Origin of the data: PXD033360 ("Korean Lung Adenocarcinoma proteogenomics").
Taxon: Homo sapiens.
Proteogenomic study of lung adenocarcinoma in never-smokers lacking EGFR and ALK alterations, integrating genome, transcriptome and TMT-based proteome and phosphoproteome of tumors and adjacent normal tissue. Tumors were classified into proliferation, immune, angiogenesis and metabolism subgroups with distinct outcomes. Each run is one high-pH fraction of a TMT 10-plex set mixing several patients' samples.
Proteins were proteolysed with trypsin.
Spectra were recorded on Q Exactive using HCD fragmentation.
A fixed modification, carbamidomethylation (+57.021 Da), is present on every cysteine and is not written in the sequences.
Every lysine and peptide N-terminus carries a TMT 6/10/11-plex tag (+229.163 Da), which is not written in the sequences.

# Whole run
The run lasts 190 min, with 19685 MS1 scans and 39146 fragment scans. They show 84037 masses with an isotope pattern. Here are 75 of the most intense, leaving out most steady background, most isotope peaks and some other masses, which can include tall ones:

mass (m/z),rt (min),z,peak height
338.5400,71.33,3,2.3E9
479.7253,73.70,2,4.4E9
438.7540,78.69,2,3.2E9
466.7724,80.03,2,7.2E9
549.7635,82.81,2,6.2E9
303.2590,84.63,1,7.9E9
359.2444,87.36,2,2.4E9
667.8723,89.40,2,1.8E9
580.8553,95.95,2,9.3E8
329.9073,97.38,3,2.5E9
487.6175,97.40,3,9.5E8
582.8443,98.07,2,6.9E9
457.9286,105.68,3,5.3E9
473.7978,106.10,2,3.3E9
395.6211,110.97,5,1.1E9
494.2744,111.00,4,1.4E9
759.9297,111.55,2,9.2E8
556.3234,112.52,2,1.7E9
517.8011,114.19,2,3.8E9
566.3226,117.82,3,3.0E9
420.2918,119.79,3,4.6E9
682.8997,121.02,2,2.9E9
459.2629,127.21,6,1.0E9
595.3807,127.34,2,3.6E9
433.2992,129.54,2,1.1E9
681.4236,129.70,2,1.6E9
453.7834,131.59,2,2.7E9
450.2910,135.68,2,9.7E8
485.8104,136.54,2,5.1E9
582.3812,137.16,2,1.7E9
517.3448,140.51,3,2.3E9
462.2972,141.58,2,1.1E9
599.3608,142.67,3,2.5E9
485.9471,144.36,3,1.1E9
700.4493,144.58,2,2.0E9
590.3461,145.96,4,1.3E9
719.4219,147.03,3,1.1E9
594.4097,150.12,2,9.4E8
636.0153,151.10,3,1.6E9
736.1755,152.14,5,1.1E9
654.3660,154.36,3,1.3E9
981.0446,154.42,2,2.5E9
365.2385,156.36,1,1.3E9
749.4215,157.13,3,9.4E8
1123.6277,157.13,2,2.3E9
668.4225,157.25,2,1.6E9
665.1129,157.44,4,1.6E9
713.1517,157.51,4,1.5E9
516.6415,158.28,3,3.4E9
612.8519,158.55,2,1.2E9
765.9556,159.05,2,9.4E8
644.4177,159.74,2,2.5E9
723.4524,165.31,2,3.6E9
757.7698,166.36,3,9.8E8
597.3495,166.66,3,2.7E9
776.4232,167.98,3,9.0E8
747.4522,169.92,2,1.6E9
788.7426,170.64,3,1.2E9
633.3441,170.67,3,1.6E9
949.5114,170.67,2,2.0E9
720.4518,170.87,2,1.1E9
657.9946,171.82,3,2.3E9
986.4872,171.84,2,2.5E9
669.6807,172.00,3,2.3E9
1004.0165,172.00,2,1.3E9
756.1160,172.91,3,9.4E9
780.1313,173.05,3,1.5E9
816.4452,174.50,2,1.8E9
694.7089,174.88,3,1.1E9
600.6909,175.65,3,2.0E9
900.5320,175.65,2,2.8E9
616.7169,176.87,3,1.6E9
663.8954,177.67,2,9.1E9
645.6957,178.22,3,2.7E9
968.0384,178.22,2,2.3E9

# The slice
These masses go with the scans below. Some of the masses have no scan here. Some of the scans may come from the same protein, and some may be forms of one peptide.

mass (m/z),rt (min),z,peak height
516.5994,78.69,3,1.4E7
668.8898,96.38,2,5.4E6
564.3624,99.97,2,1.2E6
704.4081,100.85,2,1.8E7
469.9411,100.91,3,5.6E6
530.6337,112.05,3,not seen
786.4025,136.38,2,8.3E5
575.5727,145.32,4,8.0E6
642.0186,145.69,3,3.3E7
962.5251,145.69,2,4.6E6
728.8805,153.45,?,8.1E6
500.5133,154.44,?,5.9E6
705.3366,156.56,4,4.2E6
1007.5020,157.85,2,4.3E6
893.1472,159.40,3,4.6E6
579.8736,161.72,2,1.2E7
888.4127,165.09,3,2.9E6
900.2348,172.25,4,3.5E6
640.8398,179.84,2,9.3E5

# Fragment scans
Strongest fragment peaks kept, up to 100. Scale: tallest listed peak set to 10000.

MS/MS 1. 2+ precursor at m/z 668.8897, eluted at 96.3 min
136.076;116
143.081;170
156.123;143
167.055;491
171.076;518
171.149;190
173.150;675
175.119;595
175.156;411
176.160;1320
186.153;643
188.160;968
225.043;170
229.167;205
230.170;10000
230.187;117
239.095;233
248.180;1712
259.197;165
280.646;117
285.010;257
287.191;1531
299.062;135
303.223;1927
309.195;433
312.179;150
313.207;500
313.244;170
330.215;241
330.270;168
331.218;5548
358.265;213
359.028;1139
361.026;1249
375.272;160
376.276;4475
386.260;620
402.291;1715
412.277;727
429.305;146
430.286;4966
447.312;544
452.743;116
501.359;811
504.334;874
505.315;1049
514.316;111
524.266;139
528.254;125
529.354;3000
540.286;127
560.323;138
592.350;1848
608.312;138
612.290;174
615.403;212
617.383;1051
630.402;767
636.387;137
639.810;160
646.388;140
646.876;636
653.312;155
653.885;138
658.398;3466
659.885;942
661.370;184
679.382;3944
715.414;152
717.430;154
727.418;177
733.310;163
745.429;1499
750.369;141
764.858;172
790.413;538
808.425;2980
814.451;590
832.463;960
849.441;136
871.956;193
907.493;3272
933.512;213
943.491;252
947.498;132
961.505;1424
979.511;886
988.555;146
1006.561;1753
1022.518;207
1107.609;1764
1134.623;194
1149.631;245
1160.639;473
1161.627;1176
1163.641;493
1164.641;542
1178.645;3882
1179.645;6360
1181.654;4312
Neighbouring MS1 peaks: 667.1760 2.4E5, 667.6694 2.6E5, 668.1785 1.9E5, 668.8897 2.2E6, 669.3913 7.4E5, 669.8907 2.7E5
Fragment matches: 230.170 (tag ion), 303.223 (a(1)), 331.218 (b(1)), 358.265 (y(1)-H2O), 376.276 (y(1)), 402.291 (a(2)), 412.277 (b(2)-H2O), 430.286 (b(2)), 501.359 (a(3)), 505.315 (y(2)), 529.354 (b(3)), 592.350 (y(3)), 630.402 (a(4)), 658.398 (b(4)), 659.885 (prec-H2O++), 661.370 (y(4)-H2O), 679.382 (y(4)), 717.430 (a(5)), 727.418 (b(5)-H2O), 745.429 (b(5)), 790.413 (y(5)-H2O), 808.425 (y(5)), 814.451 (b(6)-H2O), 832.463 (b(6)), 907.493 (y(6)), 933.512 (a(7)), 943.491 (b(7)-H2O), 961.505 (b(7)), 988.555 (y(7)-H2O), 1006.561 (y(7))
Sequences that fit:
1) TVVESSEK (99%)

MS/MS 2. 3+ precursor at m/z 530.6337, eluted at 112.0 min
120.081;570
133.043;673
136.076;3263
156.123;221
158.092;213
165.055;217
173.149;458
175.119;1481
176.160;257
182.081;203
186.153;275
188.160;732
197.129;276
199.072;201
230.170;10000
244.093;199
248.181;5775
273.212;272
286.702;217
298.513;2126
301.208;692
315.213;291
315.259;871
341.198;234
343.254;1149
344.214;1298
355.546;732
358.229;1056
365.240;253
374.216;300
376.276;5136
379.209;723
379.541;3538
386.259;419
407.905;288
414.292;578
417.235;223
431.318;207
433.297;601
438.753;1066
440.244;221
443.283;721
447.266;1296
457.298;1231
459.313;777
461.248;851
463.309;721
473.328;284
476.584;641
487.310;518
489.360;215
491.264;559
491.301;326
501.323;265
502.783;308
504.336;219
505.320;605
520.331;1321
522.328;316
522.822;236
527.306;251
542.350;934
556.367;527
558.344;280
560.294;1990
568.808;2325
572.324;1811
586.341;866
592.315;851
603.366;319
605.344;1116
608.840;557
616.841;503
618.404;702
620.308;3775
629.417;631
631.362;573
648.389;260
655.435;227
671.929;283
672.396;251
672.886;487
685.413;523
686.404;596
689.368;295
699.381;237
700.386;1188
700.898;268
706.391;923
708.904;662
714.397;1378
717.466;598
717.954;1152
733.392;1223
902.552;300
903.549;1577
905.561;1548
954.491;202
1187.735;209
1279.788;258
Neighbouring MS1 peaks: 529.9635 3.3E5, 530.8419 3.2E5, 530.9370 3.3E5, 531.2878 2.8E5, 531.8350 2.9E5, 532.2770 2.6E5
Fragment matches: 230.170 (tag ion), 315.259 (a(1)), 343.254 (b(1)), 376.276 (y(1)), 438.753 (y(6)++), 457.298 (b(2)), 463.309 (y(2)), 502.783 (y(7)++), 520.331 (y(3)), 558.344 (a(3)), 586.341 (b(3)), 631.362 (y(4)-NH3), 648.389 (y(4)), 686.404 (a(4)), 714.397 (b(4))
Sequences that fit:
1) INEQIDQGSK (99%)

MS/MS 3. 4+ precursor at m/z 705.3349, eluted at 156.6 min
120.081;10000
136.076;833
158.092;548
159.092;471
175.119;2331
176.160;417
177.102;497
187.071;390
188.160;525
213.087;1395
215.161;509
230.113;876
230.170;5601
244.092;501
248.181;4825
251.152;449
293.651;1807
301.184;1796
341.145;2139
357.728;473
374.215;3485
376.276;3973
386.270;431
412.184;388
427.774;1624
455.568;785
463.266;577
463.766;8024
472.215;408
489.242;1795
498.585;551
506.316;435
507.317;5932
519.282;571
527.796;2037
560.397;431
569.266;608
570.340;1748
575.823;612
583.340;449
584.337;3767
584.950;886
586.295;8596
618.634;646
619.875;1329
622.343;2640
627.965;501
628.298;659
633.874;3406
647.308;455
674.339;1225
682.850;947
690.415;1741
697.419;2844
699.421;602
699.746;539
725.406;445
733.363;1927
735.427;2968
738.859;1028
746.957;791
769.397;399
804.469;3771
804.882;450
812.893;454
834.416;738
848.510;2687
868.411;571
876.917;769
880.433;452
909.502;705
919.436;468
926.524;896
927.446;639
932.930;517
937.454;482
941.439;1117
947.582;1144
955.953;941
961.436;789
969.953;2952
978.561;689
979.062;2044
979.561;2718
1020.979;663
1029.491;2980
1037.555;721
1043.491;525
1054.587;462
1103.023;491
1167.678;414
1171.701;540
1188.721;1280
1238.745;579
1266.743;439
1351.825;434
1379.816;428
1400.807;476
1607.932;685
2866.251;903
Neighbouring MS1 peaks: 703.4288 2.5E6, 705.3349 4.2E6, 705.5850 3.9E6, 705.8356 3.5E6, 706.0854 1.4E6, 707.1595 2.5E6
Fragment matches: 120.081 (Imm-F), 158.092 (y(1)-NH3), 175.119 (y(1)), 230.170 (tag ion), 244.092 (int GEG), 251.152 (b(2)++), 293.651 (y(5)++), 341.145 (int PDQ), 374.215 (y(3)), 386.270 (b(1)), 412.184 (int PDQA), 455.568 (b(9)+++), 472.215 (y(4)-NH3), 489.242 (y(4)), 498.585 (b(10)+++), 569.266 (y(5)-NH3), 583.340 (b(3)-NH3), 584.950 (b(13)+++), 586.295 (y(5)), 627.965 (b(14)+++), 628.298 (b(14)+++ 13C), 674.339 (b(9)-NH3++), 682.850 (b(9)++), 733.363 (y(6)), 738.859 (b(10)-NH3++), 812.893 (b(11)++), 868.411 (b(13)-NH3++), 876.917 (b(13)++), 880.433 (y(7)), 919.436 (y(8)-H2O), 932.930 (b(14)-NH3++), 937.454 (y(8)), 941.439 (b(14)++), 961.436 (b(15)-NH3++), 969.953 (b(15)++), 1043.491 (b(16)++)
Sequences that fit:
1) RDVVSCFRDEMAGEGFFPDQAR (99%)
Apparently also in the isolation window: GTGRIPDQLVILDMK/3 at m/z 705.42, with 376.276 (y(1)), 507.317 (y(2)), 622.343 (y(3)), 735.427 (y(4)), 848.510 (y(5)), 926.524 (b(7)), 947.582 (y(6)), 1054.587 (b(8)), 1188.721 (y(8)), 1266.743 (b(10)), 1379.816 (b(11)), 1400.807 (y(10)), 1607.932 (b(13))

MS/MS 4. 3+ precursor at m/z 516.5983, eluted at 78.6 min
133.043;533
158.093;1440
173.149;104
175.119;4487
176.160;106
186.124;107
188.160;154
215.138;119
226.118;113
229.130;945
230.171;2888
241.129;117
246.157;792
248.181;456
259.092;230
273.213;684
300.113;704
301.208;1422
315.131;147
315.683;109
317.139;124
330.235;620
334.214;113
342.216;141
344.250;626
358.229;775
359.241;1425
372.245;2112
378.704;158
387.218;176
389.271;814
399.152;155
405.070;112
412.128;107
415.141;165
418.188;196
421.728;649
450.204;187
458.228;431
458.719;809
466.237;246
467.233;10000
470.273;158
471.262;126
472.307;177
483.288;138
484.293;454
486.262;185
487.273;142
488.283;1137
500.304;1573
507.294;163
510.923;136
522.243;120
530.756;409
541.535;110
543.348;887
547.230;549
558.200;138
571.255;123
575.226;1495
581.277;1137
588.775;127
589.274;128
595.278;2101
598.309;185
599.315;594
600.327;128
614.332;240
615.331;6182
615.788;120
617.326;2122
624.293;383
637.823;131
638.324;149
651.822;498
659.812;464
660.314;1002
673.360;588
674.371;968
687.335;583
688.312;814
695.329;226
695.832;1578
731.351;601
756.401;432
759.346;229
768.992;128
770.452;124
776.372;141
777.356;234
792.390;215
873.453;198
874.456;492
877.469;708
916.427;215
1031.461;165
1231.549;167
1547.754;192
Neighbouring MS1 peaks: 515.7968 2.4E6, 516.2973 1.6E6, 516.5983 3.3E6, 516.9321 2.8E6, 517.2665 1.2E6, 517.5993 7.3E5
Fragment matches: 133.043 (Imm-C(cam)), 158.093 (y(1)-NH3), 175.119 (y(1)), 229.130 (y(2)-NH3), 230.171 (tag ion), 246.157 (y(2)), 259.092 (int EE), 273.213 (a(1)), 301.208 (b(1)), 315.131 (int AQD), 317.139 (int CR), 342.216 (y(3)-NH3), 344.250 (a(2)), 359.241 (y(3)), 372.245 (b(2)), 378.704 (y(6)-NH3++), 387.218 (y(6)++), 458.228 (y(7)-H2O++), 458.719 (y(7)-NH3++), 466.237 (b(6)++), 467.233 (y(7)++), 470.273 (y(4)-H2O), 471.262 (y(4)-NH3), 472.307 (a(3)), 488.283 (y(4)), 500.304 (b(3)), 510.923 (prec-NH3+++), 522.243 (b(7)-NH3++), 530.756 (b(7)++), 575.226 (int CREE), 588.775 (y(9)++), 589.274 (y(9)++ 13C), 595.278 (b(8)++), 598.309 (b(4)-NH3), 599.315 (y(5)-H2O), 615.331 (b(4)), 617.326 (y(5)), 624.293 (y(10)++), 651.822 (b(9)++), 687.335 (b(10)++), 756.401 (y(6)-NH3), 916.427 (y(7)-NH3), 1031.461 (y(8)-NH3)
Sequences that fit:
1) AAQDCREELAR (99%)

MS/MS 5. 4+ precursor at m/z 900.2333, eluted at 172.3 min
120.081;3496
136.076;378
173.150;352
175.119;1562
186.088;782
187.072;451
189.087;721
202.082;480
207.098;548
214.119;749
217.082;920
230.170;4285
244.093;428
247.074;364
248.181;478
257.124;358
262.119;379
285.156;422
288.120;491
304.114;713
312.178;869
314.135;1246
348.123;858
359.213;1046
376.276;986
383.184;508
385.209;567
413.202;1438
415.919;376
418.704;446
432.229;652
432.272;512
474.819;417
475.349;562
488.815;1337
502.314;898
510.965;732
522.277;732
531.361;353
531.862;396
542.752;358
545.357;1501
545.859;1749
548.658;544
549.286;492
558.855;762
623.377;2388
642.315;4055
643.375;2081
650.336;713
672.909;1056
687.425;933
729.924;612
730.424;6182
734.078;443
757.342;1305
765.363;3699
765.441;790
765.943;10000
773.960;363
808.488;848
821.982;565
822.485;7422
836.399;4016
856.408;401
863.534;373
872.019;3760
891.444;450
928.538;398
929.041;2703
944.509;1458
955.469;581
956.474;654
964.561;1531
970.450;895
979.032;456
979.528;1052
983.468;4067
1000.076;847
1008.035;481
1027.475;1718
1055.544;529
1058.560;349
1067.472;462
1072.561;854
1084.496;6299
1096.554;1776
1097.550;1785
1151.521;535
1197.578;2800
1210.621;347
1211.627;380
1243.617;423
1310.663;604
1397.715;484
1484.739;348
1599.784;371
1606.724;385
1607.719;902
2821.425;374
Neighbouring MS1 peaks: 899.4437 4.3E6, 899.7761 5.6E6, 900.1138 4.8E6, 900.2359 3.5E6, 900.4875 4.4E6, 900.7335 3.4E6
Fragment matches: 175.119 (y(1)), 186.088 (int NA), 187.072 (int DA), 202.082 (int NS), 214.119 (int VN), 230.170 (tag ion), 257.124 (int NAA), 285.156 (int VNA), 312.178 (y(2)), 432.229 (b(2)), 502.314 (b(5)++), 542.752 (y(11)++), 558.855 (b(6)++), 623.377 (b(7)++), 642.315 (y(5)), 672.909 (b(8)++), 687.425 (int DITK), 730.424 (b(9)++), 757.342 (y(6)), 765.943 (b(10)++), 822.485 (b(11)++), 856.408 (y(7)), 872.019 (b(12)++), 929.041 (b(13)++), 964.561 (b(14)++), 970.450 (y(9)), 1000.076 (b(15)++), 1027.475 (y(10)), 1067.472 (y(11)-NH3), 1084.496 (y(11)), 1197.578 (y(12)), 1310.663 (y(13)), 1484.739 (y(15))
Sequences that fit:
1) SDITKLEVDAIVNAANSSLLGGGGVDGCIHR via the M+1 peak (98%)

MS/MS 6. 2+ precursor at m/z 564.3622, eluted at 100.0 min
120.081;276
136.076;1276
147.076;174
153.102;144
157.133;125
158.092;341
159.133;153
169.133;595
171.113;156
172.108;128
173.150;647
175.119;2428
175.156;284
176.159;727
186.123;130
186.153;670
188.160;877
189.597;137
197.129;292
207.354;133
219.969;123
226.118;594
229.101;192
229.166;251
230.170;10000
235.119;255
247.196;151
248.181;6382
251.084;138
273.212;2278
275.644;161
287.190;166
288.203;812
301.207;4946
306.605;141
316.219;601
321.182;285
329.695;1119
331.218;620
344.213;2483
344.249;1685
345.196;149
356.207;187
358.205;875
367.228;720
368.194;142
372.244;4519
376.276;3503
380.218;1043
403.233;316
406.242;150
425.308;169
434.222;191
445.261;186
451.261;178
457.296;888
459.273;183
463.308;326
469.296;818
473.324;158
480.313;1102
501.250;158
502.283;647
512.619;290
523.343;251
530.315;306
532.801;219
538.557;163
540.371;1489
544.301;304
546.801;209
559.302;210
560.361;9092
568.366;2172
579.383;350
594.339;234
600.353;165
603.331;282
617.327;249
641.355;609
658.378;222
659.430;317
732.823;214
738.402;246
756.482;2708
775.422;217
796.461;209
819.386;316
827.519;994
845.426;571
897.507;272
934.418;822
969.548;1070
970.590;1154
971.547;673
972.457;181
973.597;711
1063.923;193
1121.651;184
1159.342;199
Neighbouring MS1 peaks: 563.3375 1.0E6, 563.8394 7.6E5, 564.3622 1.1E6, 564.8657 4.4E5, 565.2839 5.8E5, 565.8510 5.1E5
Fragment matches: 230.170 (tag ion), 273.212 (a(1)), 301.207 (b(1)), 344.249 (a(2)), 372.244 (b(2)), 376.276 (y(1)), 463.308 (y(2)), 469.296 (b(3)), 540.371 (a(4)), 560.361 (y(3)), 568.366 (b(4)), 659.430 (y(4)), 756.482 (y(5)), 827.519 (y(6))
Sequences that fit:
1) AAPVPSK (98%)
Apparently also in the isolation window: NLCSDDTPMVRR/3 at m/z 564.95, with 175.119 (y(1)), 331.218 (y(2)), 457.296 (b(2)), 617.327 (b(3)), 658.378 (y(5)), 819.386 (b(5)), 934.418 (b(6))

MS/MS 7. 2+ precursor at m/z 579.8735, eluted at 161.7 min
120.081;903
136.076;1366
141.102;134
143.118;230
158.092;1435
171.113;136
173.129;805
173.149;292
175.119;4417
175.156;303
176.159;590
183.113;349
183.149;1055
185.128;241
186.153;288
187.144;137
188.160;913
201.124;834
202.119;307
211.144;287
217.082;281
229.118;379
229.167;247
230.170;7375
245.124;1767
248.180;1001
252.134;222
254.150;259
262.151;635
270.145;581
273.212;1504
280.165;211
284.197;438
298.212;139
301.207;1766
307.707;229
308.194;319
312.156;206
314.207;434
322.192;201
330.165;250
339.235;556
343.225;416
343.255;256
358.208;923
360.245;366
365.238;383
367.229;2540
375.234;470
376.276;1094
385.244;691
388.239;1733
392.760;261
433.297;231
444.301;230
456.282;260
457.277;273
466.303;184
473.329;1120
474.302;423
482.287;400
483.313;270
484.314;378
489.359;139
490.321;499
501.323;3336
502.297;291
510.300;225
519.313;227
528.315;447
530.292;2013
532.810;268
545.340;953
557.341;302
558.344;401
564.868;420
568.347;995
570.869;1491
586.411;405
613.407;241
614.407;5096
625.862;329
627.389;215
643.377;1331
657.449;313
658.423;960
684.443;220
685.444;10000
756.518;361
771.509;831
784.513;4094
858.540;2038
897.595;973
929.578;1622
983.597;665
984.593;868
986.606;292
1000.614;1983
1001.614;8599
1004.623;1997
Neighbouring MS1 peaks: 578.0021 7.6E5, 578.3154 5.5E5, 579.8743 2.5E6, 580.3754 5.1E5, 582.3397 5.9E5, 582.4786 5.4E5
Fragment matches: 143.118 (int AV-CO), 158.092 (y(1)-NH3), 171.113 (int AV), 173.129 (int SL-CO), 175.119 (y(1)), 183.113 (int SL-H2O), 185.128 (int LA), 201.124 (int SL), 230.170 (tag ion), 245.124 (y(2)-NH3), 262.151 (y(2)), 273.212 (a(1)), 284.197 (int LAV), 298.212 (int LLA), 301.207 (b(1)), 314.207 (int SLL), 358.208 (y(3)-NH3), 360.245 (a(2)), 375.234 (y(3)), 385.244 (int SLLA), 388.239 (b(2)), 457.277 (y(4)-NH3), 473.329 (a(3)), 474.302 (y(4)), 483.313 (b(3)-H2O), 501.323 (b(3)), 528.315 (y(5)-NH3), 545.340 (y(5)), 570.869 (prec-H2O++), 586.411 (a(4)), 614.407 (b(4)), 657.449 (a(5)), 658.423 (y(6)), 685.444 (b(5)), 756.518 (a(6)), 771.509 (y(7)), 784.513 (b(6)), 858.540 (y(8)), 897.595 (b(7))
Sequences that fit:
1) ASLLAVLSR (99%)

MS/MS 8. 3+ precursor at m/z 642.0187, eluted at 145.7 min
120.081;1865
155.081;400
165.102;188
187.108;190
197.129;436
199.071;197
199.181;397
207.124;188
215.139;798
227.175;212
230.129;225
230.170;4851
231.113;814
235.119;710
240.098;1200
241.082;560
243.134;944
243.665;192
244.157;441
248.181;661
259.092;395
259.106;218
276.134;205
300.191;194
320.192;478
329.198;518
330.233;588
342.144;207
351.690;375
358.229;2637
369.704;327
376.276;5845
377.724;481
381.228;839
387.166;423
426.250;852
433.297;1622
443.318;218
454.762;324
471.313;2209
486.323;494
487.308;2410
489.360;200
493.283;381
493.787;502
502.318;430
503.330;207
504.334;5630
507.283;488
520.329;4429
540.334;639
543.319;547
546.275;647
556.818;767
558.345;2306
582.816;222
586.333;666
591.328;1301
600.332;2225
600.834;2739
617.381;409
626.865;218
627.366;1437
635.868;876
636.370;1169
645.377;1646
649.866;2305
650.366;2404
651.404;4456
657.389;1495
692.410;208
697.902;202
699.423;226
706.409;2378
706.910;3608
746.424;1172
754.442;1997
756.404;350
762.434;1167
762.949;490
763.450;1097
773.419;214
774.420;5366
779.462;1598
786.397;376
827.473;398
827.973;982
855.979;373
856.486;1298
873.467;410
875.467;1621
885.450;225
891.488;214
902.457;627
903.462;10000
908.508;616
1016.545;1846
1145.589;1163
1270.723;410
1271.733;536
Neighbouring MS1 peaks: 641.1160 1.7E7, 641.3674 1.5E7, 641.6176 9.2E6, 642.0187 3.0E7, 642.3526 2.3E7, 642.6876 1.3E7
Fragment matches: 120.081 (Imm-F), 215.139 (int EL-CO), 230.170 (tag ion), 241.082 (int EE-H2O), 243.134 (int EL), 244.157 (y(2)-NH3++), 259.092 (int EE), 276.134 (int QF), 330.233 (a(1)), 358.229 (b(1)), 376.276 (y(1)), 443.318 (a(2)), 471.313 (b(2)), 486.323 (y(2)-H2O), 487.308 (y(2)-NH3), 504.334 (y(2)), 540.334 (b(3)-H2O), 558.345 (b(3)), 617.381 (a(4)), 627.366 (b(4)-H2O), 645.377 (b(4)), 651.404 (y(3)), 746.424 (a(5)), 756.404 (b(5)-H2O), 762.434 (y(4)-NH3), 774.420 (b(5)), 779.462 (y(4)), 875.467 (a(6)), 885.450 (b(6)-H2O), 903.462 (b(6)), 908.508 (y(5)), 1016.545 (b(7)), 1145.589 (b(8))
Sequences that fit:
1) QLSSEELEQFQK (99%)

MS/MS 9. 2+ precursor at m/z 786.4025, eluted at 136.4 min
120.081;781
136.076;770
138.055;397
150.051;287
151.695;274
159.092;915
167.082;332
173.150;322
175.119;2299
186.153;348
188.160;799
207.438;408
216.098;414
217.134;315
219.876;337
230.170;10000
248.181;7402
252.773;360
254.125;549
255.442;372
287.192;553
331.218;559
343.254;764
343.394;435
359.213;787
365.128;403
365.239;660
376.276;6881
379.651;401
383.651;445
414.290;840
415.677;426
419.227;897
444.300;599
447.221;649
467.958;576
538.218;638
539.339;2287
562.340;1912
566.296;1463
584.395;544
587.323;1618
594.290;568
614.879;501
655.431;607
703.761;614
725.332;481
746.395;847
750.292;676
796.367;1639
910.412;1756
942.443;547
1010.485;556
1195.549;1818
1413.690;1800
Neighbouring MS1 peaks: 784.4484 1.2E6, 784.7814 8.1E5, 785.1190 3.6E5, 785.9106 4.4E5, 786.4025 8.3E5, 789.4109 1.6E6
Fragment matches: 120.081 (Imm-F), 230.170 (tag ion), 287.192 (b(1)), 376.276 (y(1)), 419.227 (a(2)), 447.221 (b(2)), 562.340 (y(3)), 566.296 (a(3)), 594.290 (b(3)), 725.332 (b(4)), 796.367 (b(5)), 910.412 (b(6)), 1195.549 (b(9))
Sequences that fit:
1) GCFMANVADK via the M+1 peak (90%)

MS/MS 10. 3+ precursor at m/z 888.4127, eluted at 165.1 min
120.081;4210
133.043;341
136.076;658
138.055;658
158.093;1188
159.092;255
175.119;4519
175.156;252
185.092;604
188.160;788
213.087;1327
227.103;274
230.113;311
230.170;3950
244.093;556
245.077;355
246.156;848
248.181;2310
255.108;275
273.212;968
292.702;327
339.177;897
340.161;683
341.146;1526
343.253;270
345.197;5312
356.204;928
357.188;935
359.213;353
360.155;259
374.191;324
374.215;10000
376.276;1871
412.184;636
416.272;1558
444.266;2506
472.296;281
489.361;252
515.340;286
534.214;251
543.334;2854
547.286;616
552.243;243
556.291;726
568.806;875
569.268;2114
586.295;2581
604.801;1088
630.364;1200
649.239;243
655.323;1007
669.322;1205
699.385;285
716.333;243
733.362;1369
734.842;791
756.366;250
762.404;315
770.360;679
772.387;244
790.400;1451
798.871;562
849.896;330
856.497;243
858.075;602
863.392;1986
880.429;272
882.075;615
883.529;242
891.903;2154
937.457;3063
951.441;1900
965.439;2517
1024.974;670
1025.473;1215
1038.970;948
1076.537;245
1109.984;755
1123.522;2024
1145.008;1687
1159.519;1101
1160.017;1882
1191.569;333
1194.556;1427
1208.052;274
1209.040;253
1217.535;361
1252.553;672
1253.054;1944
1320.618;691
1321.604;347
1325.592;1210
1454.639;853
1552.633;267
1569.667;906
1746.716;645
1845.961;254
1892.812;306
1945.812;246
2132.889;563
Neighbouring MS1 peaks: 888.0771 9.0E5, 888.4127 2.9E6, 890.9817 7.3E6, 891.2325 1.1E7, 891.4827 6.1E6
Fragment matches: 120.081 (Imm-F), 133.043 (Imm-C(cam)), 158.093 (y(1)-NH3), 175.119 (y(1)), 185.092 (int PD-CO), 213.087 (int PD), 230.170 (tag ion), 244.093 (int DQ), 245.077 (int DE), 246.156 (y(2)), 341.146 (int PDQ), 345.197 (b(1)), 356.204 (y(3)-H2O), 357.188 (y(3)-NH3), 360.155 (int FPD), 374.215 (y(3)), 412.184 (int PDQA), 416.272 (a(2)), 444.266 (b(2)), 515.340 (a(3)), 543.334 (b(3)), 547.286 (b(7)++), 569.268 (y(5)-NH3), 586.295 (y(5)), 604.801 (b(8)++), 630.364 (b(4)), 669.322 (b(9)++), 716.333 (y(6)-NH3), 733.362 (y(6)), 734.842 (b(10)++), 762.404 (a(5)), 770.360 (b(11)++), 772.387 (b(5)-H2O), 790.400 (b(5)), 798.871 (b(12)++), 863.392 (b(13)++), 880.429 (y(7)), 882.075 (prec-H2O+++), 891.903 (b(14)++), 937.457 (b(6)), 965.439 (b(15)++), 1038.970 (b(16)++), 1076.537 (b(7)-NH3), 1109.984 (y(19)++), 1123.522 (y(10)), 1145.008 (b(18)++), 1159.519 (y(20)++), 1160.017 (y(20)++ 13C), 1191.569 (b(8)-NH3), 1194.556 (y(11)), 1209.040 (b(19)++), 1320.618 (b(9)-NH3), 1325.592 (y(12)), 1454.639 (y(13)), 1552.633 (y(14)-NH3), 1569.667 (y(14))
Sequences that fit:
1) DVVSCFRDEMAGEGFFPDQAR via the M+1 peak (99%)

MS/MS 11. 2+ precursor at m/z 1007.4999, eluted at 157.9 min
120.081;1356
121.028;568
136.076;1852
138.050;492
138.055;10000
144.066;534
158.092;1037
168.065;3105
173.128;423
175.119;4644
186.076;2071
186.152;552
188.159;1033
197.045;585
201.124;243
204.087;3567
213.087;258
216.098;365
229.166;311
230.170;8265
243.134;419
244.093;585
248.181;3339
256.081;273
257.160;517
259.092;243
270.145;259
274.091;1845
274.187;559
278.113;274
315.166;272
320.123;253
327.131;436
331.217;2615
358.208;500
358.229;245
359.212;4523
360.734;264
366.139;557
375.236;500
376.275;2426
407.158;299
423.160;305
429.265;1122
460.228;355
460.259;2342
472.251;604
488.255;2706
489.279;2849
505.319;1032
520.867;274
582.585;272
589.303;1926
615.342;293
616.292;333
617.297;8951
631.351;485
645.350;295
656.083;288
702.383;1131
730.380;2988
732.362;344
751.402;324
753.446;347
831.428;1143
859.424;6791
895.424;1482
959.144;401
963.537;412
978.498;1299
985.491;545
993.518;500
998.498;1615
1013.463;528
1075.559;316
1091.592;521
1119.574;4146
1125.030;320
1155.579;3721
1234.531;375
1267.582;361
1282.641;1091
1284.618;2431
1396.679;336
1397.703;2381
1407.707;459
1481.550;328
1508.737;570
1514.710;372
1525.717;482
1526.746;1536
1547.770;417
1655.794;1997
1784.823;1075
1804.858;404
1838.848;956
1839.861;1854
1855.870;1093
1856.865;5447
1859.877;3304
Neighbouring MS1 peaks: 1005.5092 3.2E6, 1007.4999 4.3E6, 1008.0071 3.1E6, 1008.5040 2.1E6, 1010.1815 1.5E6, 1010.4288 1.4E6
Fragment matches: 120.081 (Imm-F), 136.076 (Imm-Y), 158.092 (y(1)-NH3), 173.128 (int TV-CO), 175.119 (y(1)), 201.124 (int TV), 216.098 (int NT), 230.170 (tag ion), 243.134 (int EI), 244.093 (int NE), 257.160 (y(2)-NH3), 259.092 (int EE), 274.187 (y(2)), 278.113 (int YN), 315.166 (int NTV), 331.217 (a(1)), 358.208 (y(3)-NH3), 359.212 (b(1)), 375.236 (y(3)), 407.158 (int YNE), 460.259 (a(2)), 472.251 (y(4)-NH3), 488.255 (b(2)), 489.279 (y(4)), 589.303 (a(3)), 617.297 (b(3)), 702.383 (a(4)), 730.380 (b(4)), 732.362 (y(6)), 831.428 (a(5)), 859.424 (b(5)), 895.424 (y(7)), 998.498 (prec-H2O++), 1119.574 (b(7)), 1155.579 (y(9)), 1267.582 (y(10)-NH3), 1282.641 (b(8)), 1284.618 (y(10)), 1396.679 (b(9)), 1397.703 (y(11)), 1508.737 (y(12)-H2O), 1525.717 (b(10)), 1526.746 (y(12)), 1655.794 (y(13))
Sequences that fit:
1) EEEIEFLYNENTVR (99%)

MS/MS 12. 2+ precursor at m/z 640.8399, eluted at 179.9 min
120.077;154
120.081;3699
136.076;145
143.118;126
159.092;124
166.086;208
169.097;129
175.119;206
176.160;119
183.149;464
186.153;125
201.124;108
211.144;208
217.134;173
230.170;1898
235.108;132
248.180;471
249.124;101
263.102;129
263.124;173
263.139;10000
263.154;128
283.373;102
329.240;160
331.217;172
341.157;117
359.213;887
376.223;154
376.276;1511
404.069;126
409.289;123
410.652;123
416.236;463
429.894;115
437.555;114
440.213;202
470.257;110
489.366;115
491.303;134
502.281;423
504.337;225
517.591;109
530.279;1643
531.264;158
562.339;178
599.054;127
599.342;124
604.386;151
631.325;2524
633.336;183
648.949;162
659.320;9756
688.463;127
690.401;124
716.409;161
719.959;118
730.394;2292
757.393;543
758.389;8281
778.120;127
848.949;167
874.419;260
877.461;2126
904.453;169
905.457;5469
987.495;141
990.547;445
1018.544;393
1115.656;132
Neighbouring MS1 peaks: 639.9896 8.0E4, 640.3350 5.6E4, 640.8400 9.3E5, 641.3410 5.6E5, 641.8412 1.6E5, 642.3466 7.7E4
Fragment matches: 120.081 (Imm-F), 166.086 (y(1)), 183.149 (int LP-CO), 211.144 (int LP), 230.170 (tag ion), 263.139 (y(2)), 331.217 (a(1)), 359.213 (b(1)), 376.223 (y(3)), 416.236 (b(2)), 502.281 (a(3)), 530.279 (b(3)), 631.325 (a(4)), 659.320 (b(4)), 730.394 (a(5)), 758.389 (b(5)), 877.461 (a(6)), 904.453 (y(8)-H2O), 905.457 (b(6)), 990.547 (a(7)), 1018.544 (b(7))
Sequences that fit:
1) EGNEVFLPF (99%)

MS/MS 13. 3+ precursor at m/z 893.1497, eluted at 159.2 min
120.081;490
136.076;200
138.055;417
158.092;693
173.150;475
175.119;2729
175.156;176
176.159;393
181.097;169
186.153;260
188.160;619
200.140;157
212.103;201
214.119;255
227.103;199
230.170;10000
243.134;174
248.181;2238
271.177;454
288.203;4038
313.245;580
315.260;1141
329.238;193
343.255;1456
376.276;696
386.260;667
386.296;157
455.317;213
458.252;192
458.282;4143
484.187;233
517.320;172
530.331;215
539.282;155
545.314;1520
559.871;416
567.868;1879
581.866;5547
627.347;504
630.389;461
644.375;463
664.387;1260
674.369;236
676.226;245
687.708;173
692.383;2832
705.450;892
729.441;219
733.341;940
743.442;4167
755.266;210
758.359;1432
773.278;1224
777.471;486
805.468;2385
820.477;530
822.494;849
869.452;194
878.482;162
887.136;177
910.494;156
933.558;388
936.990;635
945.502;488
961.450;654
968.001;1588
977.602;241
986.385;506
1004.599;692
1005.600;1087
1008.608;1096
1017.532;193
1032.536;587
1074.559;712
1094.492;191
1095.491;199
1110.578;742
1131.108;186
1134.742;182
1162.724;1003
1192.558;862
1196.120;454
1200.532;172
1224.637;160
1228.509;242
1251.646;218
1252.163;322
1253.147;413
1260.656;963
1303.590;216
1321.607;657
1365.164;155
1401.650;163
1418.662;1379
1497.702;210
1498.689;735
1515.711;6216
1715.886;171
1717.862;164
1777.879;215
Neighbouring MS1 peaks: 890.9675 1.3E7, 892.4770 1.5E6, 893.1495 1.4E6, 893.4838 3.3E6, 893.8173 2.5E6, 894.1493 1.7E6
Fragment matches: 120.081 (Imm-F), 158.092 (y(1)-NH3), 175.119 (y(1)), 214.119 (int VN), 227.103 (int PE), 230.170 (tag ion), 243.134 (int LE), 271.177 (y(2)-NH3), 288.203 (y(2)), 315.260 (a(1)), 343.255 (b(1)), 455.317 (int KP), 458.282 (b(2)), 484.187 (int PPEC), 517.320 (a(3)), 530.331 (y(4)), 545.314 (b(3)), 581.866 (b(6)++), 627.347 (y(5)-NH3), 630.389 (b(7)++), 644.375 (y(5)), 664.387 (a(4)), 674.369 (b(4)-H2O), 676.226 (int PECSSD), 692.383 (b(4)), 705.450 (int SFIK), 743.442 (y(6)), 758.359 (y(13)++), 777.471 (a(5)), 805.468 (b(5)), 910.494 (b(12)++), 936.990 (y(14)++), 945.502 (y(8)), 968.001 (b(13)++), 1017.532 (b(14)++), 1032.536 (y(9)), 1074.559 (b(15)++), 1110.578 (y(17)++), 1131.108 (b(16)++), 1162.724 (b(6)), 1192.558 (y(10)), 1252.163 (b(18)++), 1303.590 (y(11)-H2O), 1321.607 (y(11)), 1418.662 (y(12)), 1497.702 (y(13)-H2O), 1498.689 (y(13)-NH3), 1515.711 (y(13))
Sequences that fit:
1) LDSFIKPPECSSDVNLELR (99%)

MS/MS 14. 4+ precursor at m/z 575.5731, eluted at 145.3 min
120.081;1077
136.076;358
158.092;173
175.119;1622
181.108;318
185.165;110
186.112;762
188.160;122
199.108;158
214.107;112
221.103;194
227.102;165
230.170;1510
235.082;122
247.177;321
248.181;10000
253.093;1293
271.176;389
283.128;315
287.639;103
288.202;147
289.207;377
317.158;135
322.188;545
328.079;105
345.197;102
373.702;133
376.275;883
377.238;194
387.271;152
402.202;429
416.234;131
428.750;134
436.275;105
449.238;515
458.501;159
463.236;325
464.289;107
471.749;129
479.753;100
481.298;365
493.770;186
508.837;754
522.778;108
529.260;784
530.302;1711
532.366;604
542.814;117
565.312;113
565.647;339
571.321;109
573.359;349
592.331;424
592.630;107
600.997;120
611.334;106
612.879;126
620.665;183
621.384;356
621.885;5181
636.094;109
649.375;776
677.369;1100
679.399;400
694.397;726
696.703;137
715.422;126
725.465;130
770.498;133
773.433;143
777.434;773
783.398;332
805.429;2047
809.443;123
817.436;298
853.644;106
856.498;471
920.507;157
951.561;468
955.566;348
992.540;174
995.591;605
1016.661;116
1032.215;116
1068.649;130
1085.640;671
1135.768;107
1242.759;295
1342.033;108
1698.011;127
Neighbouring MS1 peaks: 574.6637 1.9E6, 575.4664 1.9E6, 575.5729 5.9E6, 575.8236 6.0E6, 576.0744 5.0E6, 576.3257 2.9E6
Fragment matches: no ion series assigned
Sequences that fit: no confident match

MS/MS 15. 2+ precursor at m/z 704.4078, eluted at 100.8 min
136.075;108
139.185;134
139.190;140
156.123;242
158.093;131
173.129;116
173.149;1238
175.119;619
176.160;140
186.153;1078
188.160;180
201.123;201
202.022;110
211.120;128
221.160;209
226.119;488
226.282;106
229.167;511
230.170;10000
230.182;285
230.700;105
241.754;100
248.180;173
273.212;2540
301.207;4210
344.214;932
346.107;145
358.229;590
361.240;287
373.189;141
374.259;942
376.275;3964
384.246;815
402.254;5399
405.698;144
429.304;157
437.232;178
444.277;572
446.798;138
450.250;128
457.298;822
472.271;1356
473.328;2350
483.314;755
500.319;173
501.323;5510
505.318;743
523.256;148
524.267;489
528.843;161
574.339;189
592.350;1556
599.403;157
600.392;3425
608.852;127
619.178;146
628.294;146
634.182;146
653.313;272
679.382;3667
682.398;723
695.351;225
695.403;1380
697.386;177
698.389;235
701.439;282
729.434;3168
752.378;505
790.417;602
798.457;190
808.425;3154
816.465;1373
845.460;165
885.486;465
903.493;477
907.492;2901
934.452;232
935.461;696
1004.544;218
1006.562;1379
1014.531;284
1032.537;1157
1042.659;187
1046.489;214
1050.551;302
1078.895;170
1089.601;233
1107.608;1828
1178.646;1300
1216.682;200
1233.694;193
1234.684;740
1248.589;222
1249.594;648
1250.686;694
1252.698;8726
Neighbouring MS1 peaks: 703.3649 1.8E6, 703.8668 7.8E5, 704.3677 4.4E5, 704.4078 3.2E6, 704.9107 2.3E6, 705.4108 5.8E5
Compared with scan 1, the neutral mass is about 71.04 Da heavier. Recurring here: scan 1's y(1), y(2), y(3), y(4), y(5), y(6) and y(7). Shifted by that mass: scan 1's b(1) to 402.254 (b(2) here), b(2) to 501.323 (b(3) here), b(3) to 600.392 (b(4) here), b(4) to 729.434 (b(5) here), b(5) to 816.465 (b(6) here).
Fragment matches: 173.129 (int TV-CO), 201.123 (int TV), 230.170 (tag ion), 273.212 (a(1)), 301.207 (b(1)), 374.259 (a(2)), 376.275 (y(1)), 384.246 (b(2)-H2O), 402.254 (b(2)), 473.328 (a(3)), 483.314 (b(3)-H2O), 501.323 (b(3)), 505.318 (y(2)), 574.339 (y(3)-H2O), 592.350 (y(3)), 600.392 (b(4)), 679.382 (y(4)), 695.403 (prec-H2O++), 701.439 (a(5)), 729.434 (b(5)), 790.417 (y(5)-H2O), 798.457 (b(6)-H2O), 808.425 (y(5)), 816.465 (b(6)), 885.486 (b(7)-H2O), 903.493 (b(7)), 907.492 (y(6)), 1004.544 (a(8)), 1006.562 (y(7)), 1014.531 (b(8)-H2O), 1032.537 (b(8)), 1089.601 (y(8)-H2O), 1107.608 (y(8))
Sequences that fit:
1) ATVVESSEK (99%)

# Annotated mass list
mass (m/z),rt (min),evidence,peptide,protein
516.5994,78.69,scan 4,AAQDCREELAR,TOR4A
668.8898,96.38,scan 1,TVVESSEK,YWHAG
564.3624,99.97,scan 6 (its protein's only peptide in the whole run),AAPVPSK,PRAG1 (rests on one peptide)
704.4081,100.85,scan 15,ATVVESSEK,YWHAG
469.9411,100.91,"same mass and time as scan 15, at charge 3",ATVVESSEK,YWHAG
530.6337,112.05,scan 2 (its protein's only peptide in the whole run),INEQIDQGSK,MACF1 (rests on one peptide)
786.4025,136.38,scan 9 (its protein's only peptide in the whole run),GCFMANVADK via the M+1 peak,GLCE (rests on one peptide)
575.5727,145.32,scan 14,unknown,-
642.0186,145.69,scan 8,QLSSEELEQFQK,IARS1
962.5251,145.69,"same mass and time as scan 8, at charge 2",QLSSEELEQFQK,IARS1
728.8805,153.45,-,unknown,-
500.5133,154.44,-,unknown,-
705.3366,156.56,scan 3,RDVVSCFRDEMAGEGFFPDQAR,TOR4A
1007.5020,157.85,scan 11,EEEIEFLYNENTVR,IARS1
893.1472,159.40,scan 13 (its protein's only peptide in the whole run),LDSFIKPPECSSDVNLELR,CAMLG (rests on one peptide)
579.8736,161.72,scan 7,ASLLAVLSR,TOR4A
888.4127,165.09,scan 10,DVVSCFRDEMAGEGFFPDQAR via the M+1 peak,TOR4A
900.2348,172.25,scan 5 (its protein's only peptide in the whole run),SDITKLEVDAIVNAANSSLLGGGGVDGCIHR via the M+1 peak,MACROD1 (rests on one peptide)
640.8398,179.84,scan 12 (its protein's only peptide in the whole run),EGNEVFLPF,GLCE (rests on one peptide)

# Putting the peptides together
- Scans 1 and 15: 2 peptides of 14-3-3 protein gamma (YWHAG, P61981). These scans cover residues 144-152 of its 247 residues.
- Scans 3, 4, 7 and 10: 4 peptides of Torsin-4A (TOR4A, Q9NXH8). These scans cover residues 235-245, 342-350 and 369-390 of its 423 residues.
- Scans 8 and 11: 2 peptides of Isoleucine--tRNA ligase, cytoplasmic (IARS1, P41252). These scans cover residues 673-686 and 918-929 of its 1262 residues.
- Scans 9 and 12: 2 peptides of D-glucuronyl C5-epimerase (GLCE, O94923). These scans cover residues 122-130 and 255-264 of its 617 residues.